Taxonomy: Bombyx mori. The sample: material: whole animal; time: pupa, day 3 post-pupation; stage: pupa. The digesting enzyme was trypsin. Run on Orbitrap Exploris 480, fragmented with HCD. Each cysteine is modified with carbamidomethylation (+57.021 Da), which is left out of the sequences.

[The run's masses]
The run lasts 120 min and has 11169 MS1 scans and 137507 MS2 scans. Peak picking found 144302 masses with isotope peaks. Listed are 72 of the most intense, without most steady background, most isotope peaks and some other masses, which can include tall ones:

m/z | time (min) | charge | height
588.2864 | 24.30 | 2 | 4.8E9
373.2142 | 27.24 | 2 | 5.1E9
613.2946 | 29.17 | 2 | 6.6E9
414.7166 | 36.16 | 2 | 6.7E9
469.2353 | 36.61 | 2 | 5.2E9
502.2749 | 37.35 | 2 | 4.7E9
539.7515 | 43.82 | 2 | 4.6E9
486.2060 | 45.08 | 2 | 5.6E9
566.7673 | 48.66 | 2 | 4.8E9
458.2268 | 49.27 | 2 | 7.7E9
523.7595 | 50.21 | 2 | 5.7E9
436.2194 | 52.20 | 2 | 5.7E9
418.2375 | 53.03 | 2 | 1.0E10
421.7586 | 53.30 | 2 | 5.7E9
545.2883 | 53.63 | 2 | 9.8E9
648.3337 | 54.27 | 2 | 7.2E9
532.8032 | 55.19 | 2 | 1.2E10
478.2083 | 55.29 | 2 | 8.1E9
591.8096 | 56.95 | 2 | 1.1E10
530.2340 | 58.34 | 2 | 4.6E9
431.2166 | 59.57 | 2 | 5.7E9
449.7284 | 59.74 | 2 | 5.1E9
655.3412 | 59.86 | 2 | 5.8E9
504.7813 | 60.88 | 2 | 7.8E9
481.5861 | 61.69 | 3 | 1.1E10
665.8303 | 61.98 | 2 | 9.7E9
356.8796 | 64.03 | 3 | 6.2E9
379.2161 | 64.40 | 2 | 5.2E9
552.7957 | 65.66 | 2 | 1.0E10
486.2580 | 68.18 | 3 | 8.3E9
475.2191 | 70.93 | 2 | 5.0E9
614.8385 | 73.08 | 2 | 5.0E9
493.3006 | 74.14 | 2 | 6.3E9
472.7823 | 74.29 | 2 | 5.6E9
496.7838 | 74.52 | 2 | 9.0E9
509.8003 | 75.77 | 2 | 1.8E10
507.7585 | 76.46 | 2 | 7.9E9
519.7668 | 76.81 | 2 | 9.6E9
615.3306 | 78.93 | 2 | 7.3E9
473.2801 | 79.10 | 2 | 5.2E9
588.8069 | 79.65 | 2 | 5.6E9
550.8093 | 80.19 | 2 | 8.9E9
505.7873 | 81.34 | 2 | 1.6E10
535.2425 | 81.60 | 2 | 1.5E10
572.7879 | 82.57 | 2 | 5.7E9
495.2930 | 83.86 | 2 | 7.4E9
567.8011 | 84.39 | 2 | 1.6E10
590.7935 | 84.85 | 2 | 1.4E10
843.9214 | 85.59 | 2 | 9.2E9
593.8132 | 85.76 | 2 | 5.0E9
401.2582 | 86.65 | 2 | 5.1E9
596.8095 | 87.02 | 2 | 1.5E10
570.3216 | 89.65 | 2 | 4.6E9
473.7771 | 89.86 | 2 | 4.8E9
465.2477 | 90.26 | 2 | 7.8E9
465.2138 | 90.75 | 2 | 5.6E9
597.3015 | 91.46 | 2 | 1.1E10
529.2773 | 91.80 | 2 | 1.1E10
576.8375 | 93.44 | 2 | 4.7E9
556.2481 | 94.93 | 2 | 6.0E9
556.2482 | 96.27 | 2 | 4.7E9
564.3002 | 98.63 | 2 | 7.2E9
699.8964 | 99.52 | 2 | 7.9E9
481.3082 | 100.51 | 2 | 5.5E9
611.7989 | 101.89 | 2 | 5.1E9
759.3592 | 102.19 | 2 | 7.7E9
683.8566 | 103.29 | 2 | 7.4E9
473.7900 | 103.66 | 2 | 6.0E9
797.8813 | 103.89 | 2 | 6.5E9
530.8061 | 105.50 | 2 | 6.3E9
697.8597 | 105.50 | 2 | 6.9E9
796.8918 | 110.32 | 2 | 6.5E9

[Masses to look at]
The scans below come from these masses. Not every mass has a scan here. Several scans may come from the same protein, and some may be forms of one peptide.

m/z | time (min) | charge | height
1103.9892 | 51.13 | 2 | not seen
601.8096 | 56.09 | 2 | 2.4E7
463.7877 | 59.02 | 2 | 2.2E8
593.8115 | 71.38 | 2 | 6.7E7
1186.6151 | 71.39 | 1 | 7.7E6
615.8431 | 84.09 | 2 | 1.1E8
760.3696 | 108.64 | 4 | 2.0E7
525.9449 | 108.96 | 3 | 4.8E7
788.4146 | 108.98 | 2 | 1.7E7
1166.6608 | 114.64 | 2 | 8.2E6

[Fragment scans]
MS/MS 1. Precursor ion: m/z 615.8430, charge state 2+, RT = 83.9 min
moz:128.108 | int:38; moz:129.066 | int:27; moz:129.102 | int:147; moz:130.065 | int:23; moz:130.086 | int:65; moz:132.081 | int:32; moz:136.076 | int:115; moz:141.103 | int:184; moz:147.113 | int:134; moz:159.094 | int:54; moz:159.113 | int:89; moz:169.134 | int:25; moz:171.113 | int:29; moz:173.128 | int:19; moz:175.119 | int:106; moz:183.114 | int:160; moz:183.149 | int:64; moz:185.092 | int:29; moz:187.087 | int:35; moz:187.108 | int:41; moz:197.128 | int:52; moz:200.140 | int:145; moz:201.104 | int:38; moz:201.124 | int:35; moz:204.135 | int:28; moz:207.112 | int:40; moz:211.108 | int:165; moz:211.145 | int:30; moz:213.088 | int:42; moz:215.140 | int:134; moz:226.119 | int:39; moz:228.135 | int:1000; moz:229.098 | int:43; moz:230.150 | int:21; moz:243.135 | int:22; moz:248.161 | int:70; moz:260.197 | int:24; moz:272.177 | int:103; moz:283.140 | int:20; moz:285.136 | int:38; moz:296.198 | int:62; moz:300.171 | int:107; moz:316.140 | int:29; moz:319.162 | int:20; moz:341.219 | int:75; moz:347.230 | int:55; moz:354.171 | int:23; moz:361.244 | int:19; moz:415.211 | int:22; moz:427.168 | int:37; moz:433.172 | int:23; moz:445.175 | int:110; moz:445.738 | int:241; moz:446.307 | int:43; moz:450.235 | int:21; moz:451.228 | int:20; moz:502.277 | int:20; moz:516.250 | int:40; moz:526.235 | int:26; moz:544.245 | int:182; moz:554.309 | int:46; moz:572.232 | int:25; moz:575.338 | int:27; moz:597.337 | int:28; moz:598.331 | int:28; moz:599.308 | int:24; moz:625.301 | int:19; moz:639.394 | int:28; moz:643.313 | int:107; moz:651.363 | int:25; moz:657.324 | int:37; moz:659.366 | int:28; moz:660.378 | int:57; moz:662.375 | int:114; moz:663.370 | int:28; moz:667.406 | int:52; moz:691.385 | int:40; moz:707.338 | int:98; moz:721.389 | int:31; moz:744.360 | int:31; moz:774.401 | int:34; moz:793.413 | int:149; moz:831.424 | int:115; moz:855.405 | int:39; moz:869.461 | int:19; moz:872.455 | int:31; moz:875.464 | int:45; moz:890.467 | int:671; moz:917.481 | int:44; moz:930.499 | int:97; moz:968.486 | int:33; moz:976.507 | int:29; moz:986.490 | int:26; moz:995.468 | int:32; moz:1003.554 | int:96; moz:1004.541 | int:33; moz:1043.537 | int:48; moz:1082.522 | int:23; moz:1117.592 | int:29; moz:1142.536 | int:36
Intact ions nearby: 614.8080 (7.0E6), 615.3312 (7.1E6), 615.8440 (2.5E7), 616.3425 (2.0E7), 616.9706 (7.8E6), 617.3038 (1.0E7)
Matched peaks: {"228.135": "b2", "890.467": "y8", "445.738": "y8^2", "544.245": "internal-PMSEV", "211.108": "b2-NH3", "183.114": "internal-VT-H2O", "793.413": "y7", "129.102": "y1-H2O", "200.140": "a2", "147.113": "y1", "662.375": "y6", "445.175": "internal-PMSE", "643.313": "internal-PMSEVV", "1003.554": "y9", "341.219": "b3", "248.161": "y2", "130.086": "y1-NH3", "183.149": "internal-LP-CO", "347.230": "y3", "201.124": "internal-VT", "872.455": "y8-H2O", "211.145": "internal-LP", "1117.592": "y10", "575.338": "y5", "230.150": "y2-H2O", "502.277": "y9^2", "173.128": "internal-VT-CO"}
Suggested sequence: LNLPMSEVVTK [confident, 99%]

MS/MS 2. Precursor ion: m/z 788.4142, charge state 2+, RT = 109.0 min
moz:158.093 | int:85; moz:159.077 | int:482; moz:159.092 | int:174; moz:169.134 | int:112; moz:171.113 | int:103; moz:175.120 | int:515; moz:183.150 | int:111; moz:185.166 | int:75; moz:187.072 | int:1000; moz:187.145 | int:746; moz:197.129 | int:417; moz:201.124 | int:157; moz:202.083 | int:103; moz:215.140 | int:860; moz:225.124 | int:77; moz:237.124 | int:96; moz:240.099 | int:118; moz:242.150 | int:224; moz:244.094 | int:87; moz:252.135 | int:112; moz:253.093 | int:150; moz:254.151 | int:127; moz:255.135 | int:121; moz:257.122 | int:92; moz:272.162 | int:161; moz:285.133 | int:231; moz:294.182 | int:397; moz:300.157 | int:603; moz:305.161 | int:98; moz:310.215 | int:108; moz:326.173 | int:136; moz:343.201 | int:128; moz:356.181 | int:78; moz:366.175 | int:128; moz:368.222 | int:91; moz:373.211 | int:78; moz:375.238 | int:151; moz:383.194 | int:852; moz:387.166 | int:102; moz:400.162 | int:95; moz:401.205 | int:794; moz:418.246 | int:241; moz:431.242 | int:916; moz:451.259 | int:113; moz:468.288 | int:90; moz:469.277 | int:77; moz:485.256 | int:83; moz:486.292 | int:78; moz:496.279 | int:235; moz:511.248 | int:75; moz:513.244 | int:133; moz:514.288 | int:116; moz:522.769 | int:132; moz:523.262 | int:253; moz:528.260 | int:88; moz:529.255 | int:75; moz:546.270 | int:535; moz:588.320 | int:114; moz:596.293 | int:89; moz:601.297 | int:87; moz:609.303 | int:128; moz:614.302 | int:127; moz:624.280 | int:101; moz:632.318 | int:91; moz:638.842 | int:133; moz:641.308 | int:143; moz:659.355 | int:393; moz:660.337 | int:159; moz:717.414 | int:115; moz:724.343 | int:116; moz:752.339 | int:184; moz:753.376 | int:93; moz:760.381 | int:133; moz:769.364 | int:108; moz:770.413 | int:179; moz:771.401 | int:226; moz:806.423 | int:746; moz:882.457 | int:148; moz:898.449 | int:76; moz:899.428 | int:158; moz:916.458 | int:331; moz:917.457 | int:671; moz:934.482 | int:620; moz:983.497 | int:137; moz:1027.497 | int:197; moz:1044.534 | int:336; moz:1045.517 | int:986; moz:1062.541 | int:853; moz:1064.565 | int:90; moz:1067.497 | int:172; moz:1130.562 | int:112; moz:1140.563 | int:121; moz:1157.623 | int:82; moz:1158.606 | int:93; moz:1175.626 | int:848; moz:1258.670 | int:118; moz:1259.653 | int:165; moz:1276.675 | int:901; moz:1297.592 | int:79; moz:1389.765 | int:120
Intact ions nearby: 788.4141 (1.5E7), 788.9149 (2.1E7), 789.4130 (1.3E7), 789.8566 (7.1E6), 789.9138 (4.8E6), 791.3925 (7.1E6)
Matched peaks: {"187.072": "b2", "1045.517": "y8-NH3", "431.242": "y3", "1276.675": "y10", "215.140": "internal-IT", "1062.541": "y8", "383.194": "b4-H2O", "1175.626": "y9", "401.205": "b4", "806.423": "y6", "187.145": "internal-IT-CO", "934.482": "y7", "300.157": "b3", "546.270": "y4", "159.077": "a2", "197.129": "internal-IT-H2O", "294.182": "y2", "659.355": "y5", "1044.534": "y8-H2O", "523.262": "y8-NH3^2", "496.279": "b5-H2O", "242.150": "internal-LQ", "770.413": "b7", "1259.653": "y10-NH3", "272.162": "a3", "253.093": "internal-DH", "513.244": "internal-FLDH", "638.842": "y10^2", "522.769": "y8-H2O^2", "343.201": "internal-TLQ", "1389.765": "y11", "1258.670": "y10-H2O", "514.288": "b5", "588.320": "y9^2", "400.162": "internal-DHF", "753.376": "b7-NH3", "1158.606": "y9-NH3", "528.260": "y4-H2O", "1157.623": "y9-H2O", "373.211": "a4", "486.292": "a5"}
Suggested sequence: GEITLQQFLDHFK [confident, 99%]

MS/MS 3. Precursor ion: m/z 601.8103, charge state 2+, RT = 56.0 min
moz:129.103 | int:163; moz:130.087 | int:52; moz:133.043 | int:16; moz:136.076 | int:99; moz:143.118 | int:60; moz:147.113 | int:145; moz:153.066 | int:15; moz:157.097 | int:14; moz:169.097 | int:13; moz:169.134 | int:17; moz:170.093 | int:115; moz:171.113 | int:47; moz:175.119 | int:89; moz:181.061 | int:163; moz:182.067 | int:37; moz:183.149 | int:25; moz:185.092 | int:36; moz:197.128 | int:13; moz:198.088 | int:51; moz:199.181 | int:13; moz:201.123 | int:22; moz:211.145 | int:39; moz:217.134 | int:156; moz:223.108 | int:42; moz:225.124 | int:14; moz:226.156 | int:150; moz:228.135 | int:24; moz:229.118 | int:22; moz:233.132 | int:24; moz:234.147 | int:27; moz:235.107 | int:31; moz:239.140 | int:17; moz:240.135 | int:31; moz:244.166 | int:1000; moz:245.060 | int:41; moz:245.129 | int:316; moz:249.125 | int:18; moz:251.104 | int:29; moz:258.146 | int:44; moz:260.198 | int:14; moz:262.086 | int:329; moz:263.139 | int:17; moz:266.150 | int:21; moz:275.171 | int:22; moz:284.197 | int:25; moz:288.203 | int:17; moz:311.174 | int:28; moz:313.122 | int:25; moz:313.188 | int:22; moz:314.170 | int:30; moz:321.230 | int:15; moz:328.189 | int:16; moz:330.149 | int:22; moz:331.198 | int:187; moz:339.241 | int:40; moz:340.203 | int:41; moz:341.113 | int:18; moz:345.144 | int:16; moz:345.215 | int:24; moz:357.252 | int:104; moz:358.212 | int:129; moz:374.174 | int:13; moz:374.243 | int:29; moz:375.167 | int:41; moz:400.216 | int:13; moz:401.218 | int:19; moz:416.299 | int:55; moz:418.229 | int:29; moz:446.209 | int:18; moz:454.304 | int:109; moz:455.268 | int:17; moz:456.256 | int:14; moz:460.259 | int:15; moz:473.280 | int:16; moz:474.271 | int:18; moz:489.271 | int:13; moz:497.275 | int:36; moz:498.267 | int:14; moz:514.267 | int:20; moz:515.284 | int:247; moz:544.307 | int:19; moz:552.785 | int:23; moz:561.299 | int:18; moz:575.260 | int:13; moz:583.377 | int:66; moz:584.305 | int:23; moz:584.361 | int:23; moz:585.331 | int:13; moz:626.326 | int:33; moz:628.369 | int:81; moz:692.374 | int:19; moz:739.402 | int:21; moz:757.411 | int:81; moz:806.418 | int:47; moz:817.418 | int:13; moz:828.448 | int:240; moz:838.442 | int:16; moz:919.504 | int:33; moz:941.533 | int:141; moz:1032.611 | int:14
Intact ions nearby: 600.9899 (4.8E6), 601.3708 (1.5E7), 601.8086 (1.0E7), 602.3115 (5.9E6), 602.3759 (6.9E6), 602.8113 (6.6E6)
Matched peaks: {"262.086": "b2", "515.284": "y5", "828.448": "y8", "331.198": "y3", "129.103": "y1-H2O", "147.113": "y1", "941.533": "y9", "628.369": "y6", "757.411": "y7", "130.087": "y1-NH3", "198.088": "b2-CH4SO", "258.146": "y5^2", "245.060": "b2-NH3", "375.167": "b3", "497.275": "y5-H2O", "314.170": "y3-NH3", "418.229": "y4", "311.174": "b3-CH4SO", "234.147": "y2", "313.188": "y3-H2O", "739.402": "y7-H2O", "446.209": "b4", "400.216": "y4-H2O"}
Suggested sequence: NM(ox)IAELPSPSK [confident, 99%]

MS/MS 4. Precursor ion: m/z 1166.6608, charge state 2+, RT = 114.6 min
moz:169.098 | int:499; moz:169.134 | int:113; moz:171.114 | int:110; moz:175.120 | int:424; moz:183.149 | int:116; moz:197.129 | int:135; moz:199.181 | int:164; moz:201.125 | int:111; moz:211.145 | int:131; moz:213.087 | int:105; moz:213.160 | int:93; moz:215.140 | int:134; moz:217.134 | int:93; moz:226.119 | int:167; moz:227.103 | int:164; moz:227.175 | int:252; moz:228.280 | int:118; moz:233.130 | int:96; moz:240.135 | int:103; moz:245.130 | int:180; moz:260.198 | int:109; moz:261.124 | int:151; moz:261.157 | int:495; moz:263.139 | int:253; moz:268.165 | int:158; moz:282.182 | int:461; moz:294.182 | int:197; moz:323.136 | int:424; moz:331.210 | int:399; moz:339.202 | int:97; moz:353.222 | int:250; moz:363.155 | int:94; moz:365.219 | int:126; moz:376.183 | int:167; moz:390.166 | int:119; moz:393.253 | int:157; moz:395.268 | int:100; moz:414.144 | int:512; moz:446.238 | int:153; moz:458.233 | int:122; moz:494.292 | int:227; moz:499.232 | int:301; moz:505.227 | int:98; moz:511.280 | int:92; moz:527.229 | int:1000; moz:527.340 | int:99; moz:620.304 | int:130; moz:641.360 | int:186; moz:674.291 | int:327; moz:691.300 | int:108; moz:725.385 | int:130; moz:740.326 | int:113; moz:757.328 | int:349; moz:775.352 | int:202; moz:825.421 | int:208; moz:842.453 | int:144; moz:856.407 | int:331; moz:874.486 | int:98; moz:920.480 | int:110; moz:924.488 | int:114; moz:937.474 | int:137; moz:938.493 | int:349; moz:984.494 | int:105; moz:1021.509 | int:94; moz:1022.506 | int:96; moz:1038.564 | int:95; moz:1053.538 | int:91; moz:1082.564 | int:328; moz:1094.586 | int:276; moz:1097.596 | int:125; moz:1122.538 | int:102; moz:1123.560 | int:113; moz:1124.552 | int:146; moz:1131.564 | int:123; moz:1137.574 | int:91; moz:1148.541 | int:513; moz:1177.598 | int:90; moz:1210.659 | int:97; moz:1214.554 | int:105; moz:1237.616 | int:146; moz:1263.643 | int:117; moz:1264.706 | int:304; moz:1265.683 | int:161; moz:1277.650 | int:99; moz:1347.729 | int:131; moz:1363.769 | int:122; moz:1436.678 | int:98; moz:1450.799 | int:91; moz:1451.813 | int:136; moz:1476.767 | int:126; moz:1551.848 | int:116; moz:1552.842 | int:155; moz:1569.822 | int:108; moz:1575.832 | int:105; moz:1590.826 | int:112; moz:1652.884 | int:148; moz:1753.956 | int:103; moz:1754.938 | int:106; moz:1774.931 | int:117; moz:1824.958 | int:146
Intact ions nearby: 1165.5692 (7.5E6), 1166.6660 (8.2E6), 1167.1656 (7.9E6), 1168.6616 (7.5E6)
Matched peaks: {"1264.706": "y11", "1094.586": "y9", "227.175": "b2", "825.421": "y6", "199.181": "a2", "1552.842": "y14 iso1", "1652.884": "y15", "1824.958": "y17", "1451.813": "y13 iso1", "1363.769": "y12", "1551.848": "y14", "924.488": "y7", "1753.956": "y16", "395.268": "b4", "1450.799": "y13"}
Suggested sequence: IIPAIATTTSVVAGLVCLELYK [fairly confident, 90%]

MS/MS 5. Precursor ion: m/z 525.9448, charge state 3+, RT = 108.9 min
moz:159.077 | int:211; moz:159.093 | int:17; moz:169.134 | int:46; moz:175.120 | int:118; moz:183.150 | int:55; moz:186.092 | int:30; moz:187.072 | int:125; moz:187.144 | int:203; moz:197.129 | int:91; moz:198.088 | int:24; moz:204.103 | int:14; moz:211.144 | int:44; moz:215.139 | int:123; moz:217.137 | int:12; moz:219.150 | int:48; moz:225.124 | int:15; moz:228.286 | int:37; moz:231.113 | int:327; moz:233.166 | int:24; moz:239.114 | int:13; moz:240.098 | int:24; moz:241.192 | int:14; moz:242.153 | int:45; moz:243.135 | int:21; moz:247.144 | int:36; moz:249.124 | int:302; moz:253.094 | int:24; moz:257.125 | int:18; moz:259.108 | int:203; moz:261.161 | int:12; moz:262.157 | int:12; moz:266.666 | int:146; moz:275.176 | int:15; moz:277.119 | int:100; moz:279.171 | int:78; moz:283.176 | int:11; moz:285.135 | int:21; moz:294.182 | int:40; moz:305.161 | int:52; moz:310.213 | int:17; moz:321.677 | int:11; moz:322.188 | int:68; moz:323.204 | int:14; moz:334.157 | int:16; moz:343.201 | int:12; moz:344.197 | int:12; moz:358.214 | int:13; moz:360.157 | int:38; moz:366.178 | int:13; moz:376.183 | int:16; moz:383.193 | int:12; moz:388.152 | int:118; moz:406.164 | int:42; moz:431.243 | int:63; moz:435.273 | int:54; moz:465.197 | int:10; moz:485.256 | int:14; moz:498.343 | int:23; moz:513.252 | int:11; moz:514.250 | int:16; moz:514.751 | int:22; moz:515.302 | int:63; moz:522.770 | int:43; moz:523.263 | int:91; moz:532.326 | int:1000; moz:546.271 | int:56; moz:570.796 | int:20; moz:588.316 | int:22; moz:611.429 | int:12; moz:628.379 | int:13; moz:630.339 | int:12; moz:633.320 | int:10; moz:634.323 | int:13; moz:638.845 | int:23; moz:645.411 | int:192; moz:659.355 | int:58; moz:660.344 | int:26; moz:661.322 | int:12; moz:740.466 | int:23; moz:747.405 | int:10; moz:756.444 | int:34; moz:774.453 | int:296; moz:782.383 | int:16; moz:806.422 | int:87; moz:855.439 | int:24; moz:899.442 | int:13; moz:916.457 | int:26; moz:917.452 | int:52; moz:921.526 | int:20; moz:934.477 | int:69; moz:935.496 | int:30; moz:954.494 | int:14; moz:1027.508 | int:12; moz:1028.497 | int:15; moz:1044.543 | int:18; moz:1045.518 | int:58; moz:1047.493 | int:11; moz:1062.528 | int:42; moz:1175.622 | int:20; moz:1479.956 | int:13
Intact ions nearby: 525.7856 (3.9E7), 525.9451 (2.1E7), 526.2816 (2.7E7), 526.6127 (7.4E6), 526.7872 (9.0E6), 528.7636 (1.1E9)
The same neutral mass as scan 2, at another charge and at about the same time. The peaks in common include scan 2's y4, y5, y6, y7, y8, y9, y9^2 and y10^2.
Matched peaks: {"159.077": "a2", "187.072": "b2", "523.263": "y8-NH3^2", "806.422": "y6", "934.477": "y7", "431.243": "y3", "1045.518": "y8-NH3", "659.355": "y5", "546.271": "y4", "917.452": "y7-NH3", "522.770": "y8-H2O^2", "1062.528": "y8", "294.182": "y2", "916.457": "y7-H2O", "638.845": "y10^2", "588.316": "y9^2", "1175.622": "y9", "1044.543": "y8-H2O", "383.193": "b4-H2O", "633.320": "b11-NH3^2"}
Suggested sequence: GEITLQQFLDHFK [confident, 99%]
Probably mixed in: EFELPIFR [z=2] - y1 175.120, b2 277.119, y2 322.188, b3 406.164, y3 435.273, y4 532.326, y5 645.411, y6 774.453, y7 921.526

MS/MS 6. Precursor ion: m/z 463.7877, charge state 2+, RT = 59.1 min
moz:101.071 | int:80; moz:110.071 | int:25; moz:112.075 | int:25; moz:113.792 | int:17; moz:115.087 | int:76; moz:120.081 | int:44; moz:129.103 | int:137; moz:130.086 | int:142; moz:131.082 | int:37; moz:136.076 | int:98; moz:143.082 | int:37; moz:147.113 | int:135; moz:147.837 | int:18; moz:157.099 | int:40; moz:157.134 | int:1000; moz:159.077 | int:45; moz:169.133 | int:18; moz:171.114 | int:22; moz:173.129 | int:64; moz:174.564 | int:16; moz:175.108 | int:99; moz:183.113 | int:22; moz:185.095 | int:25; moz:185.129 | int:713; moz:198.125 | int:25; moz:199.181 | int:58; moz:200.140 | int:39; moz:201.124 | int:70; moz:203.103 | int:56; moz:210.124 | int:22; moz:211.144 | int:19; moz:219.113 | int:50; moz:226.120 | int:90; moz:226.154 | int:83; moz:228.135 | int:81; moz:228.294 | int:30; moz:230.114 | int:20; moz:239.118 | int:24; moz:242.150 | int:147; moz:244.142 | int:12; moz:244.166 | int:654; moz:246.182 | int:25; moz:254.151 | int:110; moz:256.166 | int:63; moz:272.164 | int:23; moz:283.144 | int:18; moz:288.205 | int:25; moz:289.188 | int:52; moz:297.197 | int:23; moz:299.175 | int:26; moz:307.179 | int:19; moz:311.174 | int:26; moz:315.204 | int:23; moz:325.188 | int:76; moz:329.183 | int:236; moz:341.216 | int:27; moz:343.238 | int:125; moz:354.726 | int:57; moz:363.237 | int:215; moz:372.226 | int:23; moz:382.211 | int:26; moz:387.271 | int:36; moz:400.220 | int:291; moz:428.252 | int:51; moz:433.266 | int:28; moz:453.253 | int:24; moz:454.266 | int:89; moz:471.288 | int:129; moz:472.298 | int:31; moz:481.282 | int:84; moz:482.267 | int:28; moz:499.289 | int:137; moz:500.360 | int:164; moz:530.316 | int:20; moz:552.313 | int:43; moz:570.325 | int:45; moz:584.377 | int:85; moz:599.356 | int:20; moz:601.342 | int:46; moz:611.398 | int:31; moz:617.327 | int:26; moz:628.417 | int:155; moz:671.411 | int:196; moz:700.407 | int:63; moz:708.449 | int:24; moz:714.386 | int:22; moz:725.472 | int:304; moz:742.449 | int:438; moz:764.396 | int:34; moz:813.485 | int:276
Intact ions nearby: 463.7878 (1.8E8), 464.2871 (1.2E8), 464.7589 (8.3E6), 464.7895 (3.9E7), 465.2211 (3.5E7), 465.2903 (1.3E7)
Matched peaks: {"157.134": "a2", "185.129": "b2", "244.166": "y2", "742.449": "y7", "400.220": "internal-ASIQ", "813.485": "y8", "329.183": "internal-SIQ", "671.411": "y6", "242.150": "internal-IQ", "130.086": "y1-NH3", "129.103": "y1-H2O", "147.113": "y1", "471.288": "y4", "343.238": "y3", "454.266": "y4-NH3", "584.377": "y5", "226.154": "y2-H2O", "228.135": "internal-QV", "101.071": "imm. Q", "325.188": "b4-H2O", "115.087": "internal-AA-CO", "201.124": "internal-SI", "173.129": "internal-SI-CO", "256.166": "b3", "428.252": "internal-SIQV", "159.077": "internal-AS", "200.140": "internal-QV-CO", "131.082": "internal-AS-CO", "143.082": "internal-AA", "311.174": "internal-SIQ-H2O", "183.113": "internal-SI-H2O", "230.114": "internal-AAS"}
Suggested sequence: LAASIQVPK [confident, 99%]

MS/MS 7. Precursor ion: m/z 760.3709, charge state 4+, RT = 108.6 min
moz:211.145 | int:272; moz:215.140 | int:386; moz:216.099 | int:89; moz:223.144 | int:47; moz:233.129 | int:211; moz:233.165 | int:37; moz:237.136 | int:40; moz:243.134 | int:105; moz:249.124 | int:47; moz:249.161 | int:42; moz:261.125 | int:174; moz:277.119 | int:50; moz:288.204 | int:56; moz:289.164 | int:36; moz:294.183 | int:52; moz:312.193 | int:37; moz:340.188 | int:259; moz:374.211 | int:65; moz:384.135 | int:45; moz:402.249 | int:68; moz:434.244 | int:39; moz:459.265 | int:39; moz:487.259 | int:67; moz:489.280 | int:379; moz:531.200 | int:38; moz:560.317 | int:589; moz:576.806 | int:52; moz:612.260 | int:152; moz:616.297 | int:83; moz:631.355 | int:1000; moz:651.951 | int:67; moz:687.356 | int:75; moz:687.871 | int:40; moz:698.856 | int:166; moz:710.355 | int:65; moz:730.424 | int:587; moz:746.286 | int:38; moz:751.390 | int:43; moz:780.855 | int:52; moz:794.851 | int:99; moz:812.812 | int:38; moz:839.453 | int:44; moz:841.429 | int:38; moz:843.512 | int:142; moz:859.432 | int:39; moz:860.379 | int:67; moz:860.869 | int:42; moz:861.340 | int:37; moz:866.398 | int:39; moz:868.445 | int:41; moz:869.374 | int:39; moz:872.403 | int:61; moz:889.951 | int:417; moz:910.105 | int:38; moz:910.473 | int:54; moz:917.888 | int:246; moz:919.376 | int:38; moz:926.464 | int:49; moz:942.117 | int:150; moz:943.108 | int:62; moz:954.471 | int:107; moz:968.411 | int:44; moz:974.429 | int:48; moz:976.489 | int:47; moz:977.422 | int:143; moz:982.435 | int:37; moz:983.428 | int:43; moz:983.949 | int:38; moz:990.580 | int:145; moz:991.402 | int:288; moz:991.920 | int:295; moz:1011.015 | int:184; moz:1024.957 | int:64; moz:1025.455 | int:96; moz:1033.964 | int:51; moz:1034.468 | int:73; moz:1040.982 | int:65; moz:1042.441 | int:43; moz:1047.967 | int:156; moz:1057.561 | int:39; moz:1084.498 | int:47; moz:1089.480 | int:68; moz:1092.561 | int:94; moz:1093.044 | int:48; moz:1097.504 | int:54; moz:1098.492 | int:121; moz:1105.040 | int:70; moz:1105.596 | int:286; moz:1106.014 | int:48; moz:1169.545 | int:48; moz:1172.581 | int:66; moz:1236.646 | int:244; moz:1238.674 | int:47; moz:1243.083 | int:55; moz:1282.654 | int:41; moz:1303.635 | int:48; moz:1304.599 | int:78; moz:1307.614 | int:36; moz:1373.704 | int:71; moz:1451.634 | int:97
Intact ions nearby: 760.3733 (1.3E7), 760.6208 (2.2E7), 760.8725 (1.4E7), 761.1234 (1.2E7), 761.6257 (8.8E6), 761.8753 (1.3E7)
Matched peaks: {"631.355": "y6", "560.317": "y5", "730.424": "y7", "215.140": "b2", "489.280": "y4", "1105.596": "y10", "211.145": "internal-PL", "340.188": "internal-PLE", "1236.646": "y11", "942.117": "y24^3", "990.580": "y9", "843.512": "y8", "1098.492": "b18^2", "243.134": "internal-LE", "1025.455": "b17^2 iso1", "216.099": "internal-TN", "616.297": "internal-PLEFE", "687.356": "y12^2", "1373.704": "y12", "1105.040": "y19^2", "402.249": "y3", "1089.480": "b18-H2O^2", "487.259": "internal-PLEF", "1040.982": "y18^2", "1024.957": "b17^2", "288.204": "y2", "1243.083": "y21^2", "294.183": "b3-H2O", "277.119": "internal-EF", "1169.545": "y20^2", "249.124": "internal-EF-CO", "384.135": "internal-HMD", "868.445": "y15^2", "859.432": "y15-H2O^2", "312.193": "b3", "1307.614": "y22^2"}
Suggested sequence: ITPLEFEKDDDTNFHMDFIVAASNLR [confident, 99%]

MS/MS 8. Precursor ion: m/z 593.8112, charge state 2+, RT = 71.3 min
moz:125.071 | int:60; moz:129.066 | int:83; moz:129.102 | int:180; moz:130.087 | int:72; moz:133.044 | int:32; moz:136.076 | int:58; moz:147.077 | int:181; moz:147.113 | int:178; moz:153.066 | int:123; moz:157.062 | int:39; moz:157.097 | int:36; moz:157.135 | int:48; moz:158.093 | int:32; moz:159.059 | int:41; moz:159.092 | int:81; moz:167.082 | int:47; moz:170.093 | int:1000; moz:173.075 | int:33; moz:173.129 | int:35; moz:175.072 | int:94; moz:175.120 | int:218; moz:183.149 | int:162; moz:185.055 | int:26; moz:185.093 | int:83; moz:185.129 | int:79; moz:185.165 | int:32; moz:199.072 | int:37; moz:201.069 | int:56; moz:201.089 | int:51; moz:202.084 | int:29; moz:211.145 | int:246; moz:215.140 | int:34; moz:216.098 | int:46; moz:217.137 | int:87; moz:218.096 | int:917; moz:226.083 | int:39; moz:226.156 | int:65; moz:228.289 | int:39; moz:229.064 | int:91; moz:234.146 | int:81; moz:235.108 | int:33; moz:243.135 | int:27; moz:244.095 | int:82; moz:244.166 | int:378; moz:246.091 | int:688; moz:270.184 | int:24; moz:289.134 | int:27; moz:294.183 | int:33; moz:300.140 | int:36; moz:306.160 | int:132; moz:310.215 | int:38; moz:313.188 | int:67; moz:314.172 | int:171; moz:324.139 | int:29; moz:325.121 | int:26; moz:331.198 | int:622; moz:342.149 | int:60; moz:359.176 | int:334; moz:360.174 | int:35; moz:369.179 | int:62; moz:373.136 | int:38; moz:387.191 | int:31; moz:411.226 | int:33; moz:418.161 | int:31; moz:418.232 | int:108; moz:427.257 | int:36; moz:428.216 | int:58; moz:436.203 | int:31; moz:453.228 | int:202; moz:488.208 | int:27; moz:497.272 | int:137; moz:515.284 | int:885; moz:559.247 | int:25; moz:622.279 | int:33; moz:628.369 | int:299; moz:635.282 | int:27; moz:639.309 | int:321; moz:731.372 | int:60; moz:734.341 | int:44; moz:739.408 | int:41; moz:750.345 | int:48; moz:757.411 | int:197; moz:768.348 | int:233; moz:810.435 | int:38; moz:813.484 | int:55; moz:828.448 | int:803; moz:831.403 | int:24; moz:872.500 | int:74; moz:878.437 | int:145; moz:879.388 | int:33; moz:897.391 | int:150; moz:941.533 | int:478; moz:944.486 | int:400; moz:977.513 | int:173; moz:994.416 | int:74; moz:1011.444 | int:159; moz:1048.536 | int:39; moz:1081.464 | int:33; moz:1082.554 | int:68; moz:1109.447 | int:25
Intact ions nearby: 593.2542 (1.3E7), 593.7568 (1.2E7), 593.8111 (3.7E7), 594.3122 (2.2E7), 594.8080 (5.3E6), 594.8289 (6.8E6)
Relative to scan 3, this peptide measures about 16.00 Da lighter. The peaks in common include that scan's y2, y3, y4, y5, y6, y7, y8 and y9. Moved by the same mass: that scan's b2 to 246.091, b3 to 359.176.
Matched peaks: {"218.096": "a2", "515.284": "y5", "828.448": "y8", "246.091": "b2", "331.198": "y3", "941.533": "y9", "359.176": "b3", "628.369": "y6", "211.145": "internal-LP", "757.411": "y7", "129.102": "y1-H2O", "147.113": "y1", "314.172": "y3-NH3", "183.149": "internal-LP-CO", "497.272": "y5-H2O", "418.232": "y4", "229.064": "b2-NH3", "185.093": "internal-PS", "234.146": "y2", "185.129": "internal-IA", "130.087": "y1-NH3", "313.188": "y3-H2O", "369.179": "internal-PSPS", "342.149": "b3-NH3", "201.089": "internal-AE", "157.135": "internal-IA-CO", "167.082": "internal-PS-H2O", "810.435": "y8-H2O", "157.097": "internal-PS-CO", "427.257": "internal-IAEL", "215.140": "internal-EL-CO", "411.226": "internal-AELP", "243.135": "internal-EL"}
Suggested sequence: NMIAELPSPSK [confident, 99%]
Probably mixed in: SSNEEWFMR [z=2] - b2 175.072, y1 175.120, y2 306.160, b4 418.161, y3 453.228, y4 639.309, y5 768.348, y6 897.391, y7 1011.444

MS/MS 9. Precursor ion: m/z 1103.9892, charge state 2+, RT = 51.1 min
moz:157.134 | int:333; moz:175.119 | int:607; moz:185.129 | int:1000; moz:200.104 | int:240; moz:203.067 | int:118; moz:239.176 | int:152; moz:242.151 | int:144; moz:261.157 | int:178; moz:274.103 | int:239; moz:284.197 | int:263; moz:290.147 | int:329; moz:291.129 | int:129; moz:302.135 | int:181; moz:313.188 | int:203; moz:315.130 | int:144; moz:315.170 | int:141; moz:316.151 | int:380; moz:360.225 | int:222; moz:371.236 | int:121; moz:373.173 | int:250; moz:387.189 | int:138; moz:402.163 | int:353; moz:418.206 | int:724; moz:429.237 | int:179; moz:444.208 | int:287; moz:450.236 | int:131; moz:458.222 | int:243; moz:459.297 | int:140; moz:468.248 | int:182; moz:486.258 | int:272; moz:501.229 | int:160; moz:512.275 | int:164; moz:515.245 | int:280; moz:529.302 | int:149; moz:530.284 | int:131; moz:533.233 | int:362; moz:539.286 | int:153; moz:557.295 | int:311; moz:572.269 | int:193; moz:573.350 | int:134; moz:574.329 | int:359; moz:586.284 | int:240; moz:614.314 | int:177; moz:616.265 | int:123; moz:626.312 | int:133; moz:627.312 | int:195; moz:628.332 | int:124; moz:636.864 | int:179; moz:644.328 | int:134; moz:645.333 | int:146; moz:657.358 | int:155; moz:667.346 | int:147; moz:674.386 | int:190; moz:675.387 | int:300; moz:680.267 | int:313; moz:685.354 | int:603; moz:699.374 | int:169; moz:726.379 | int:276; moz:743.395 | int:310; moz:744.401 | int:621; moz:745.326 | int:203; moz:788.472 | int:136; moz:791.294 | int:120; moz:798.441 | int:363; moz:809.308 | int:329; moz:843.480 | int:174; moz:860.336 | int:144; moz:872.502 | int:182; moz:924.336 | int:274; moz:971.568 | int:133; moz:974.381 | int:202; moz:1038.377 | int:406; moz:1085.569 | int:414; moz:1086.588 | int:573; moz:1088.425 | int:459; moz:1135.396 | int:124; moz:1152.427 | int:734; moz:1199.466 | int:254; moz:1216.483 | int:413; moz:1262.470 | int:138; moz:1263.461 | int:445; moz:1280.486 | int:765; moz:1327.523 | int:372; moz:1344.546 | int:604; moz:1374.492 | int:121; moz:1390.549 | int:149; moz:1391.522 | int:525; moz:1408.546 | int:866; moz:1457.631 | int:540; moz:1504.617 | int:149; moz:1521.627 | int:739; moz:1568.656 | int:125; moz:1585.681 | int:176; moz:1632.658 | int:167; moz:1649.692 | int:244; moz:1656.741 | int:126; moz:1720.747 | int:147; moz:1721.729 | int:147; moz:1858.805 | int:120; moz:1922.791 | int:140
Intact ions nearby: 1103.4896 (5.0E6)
Matched peaks: {"185.129": "b2", "1408.546": "y11", "1280.486": "y10", "1521.627": "y12", "1152.427": "y9", "418.206": "y3", "175.119": "y1", "1344.546": "y11-CH4SO", "685.354": "b7", "1457.631": "y12-CH4SO", "1391.522": "y11-NH3", "1088.425": "y9-CH4SO", "1263.461": "y10-NH3", "1216.483": "y10-CH4SO", "1038.377": "y8", "798.441": "b8", "533.233": "y4", "402.163": "internal-SDAQ", "157.134": "a2", "809.308": "y6", "290.147": "y2", "680.267": "y5", "557.295": "b6", "924.336": "y7", "486.258": "b5", "284.197": "b3", "373.173": "internal-AVSD", "1649.692": "y13", "200.104": "internal-AQ", "274.103": "internal-SDA", "313.188": "internal-AQL", "974.381": "y8-CH4SO", "468.248": "b5-H2O", "302.135": "internal-VSD", "1585.681": "y13-CH4SO", "1632.658": "y13-NH3", "657.358": "a7", "539.286": "b6-H2O", "529.302": "a6", "667.346": "b7-H2O", "315.130": "internal-DAQ", "242.151": "internal-QL", "860.336": "y7-CH4SO", "1922.791": "y16", "1262.470": "y10-H2O", "1135.396": "y9-NH3", "791.294": "y6-H2O", "203.067": "internal-SD"}
Suggested sequence: IAVSDAQLQQNNDEM(ox)DQDR as its M+1 isotope [confident, 99%]

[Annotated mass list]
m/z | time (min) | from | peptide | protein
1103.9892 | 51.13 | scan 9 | IAVSDAQLQQNNDEM(ox)DQDR as its M+1 isotope | E1 ubiquitin-activating enzyme (A0A8R2AJ07)
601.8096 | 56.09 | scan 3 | NM(ox)IAELPSPSK | E1 ubiquitin-activating enzyme (A0A8R2AJ07)
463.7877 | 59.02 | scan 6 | LAASIQVPK | E1 ubiquitin-activating enzyme (A0A8R2AJ07)
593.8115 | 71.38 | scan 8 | NMIAELPSPSK | E1 ubiquitin-activating enzyme (A0A8R2AJ07)
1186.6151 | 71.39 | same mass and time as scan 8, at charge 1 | NMIAELPSPSK | E1 ubiquitin-activating enzyme (A0A8R2AJ07)
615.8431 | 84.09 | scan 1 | LNLPMSEVVTK | E1 ubiquitin-activating enzyme (A0A8R2AJ07)
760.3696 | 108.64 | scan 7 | ITPLEFEKDDDTNFHMDFIVAASNLR | E1 ubiquitin-activating enzyme (A0A8R2AJ07)
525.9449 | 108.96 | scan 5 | GEITLQQFLDHFK | E1 ubiquitin-activating enzyme (A0A8R2AJ07)
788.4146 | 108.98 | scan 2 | GEITLQQFLDHFK | E1 ubiquitin-activating enzyme (A0A8R2AJ07)
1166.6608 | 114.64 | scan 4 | IIPAIATTTSVVAGLVCLELYK | E1 ubiquitin-activating enzyme (A0A8R2AJ07)

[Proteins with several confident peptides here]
- Scans 1, 2, 3, 4, 5, 6, 7, 8 and 9: 7 peptides of E1 ubiquitin-activating enzyme (A0A8R2AJ07). These scans cover residues 781-789, 798-816, 819-829, 835-860, 881-902, 953-965 and 996-1006 of its 1043 residues.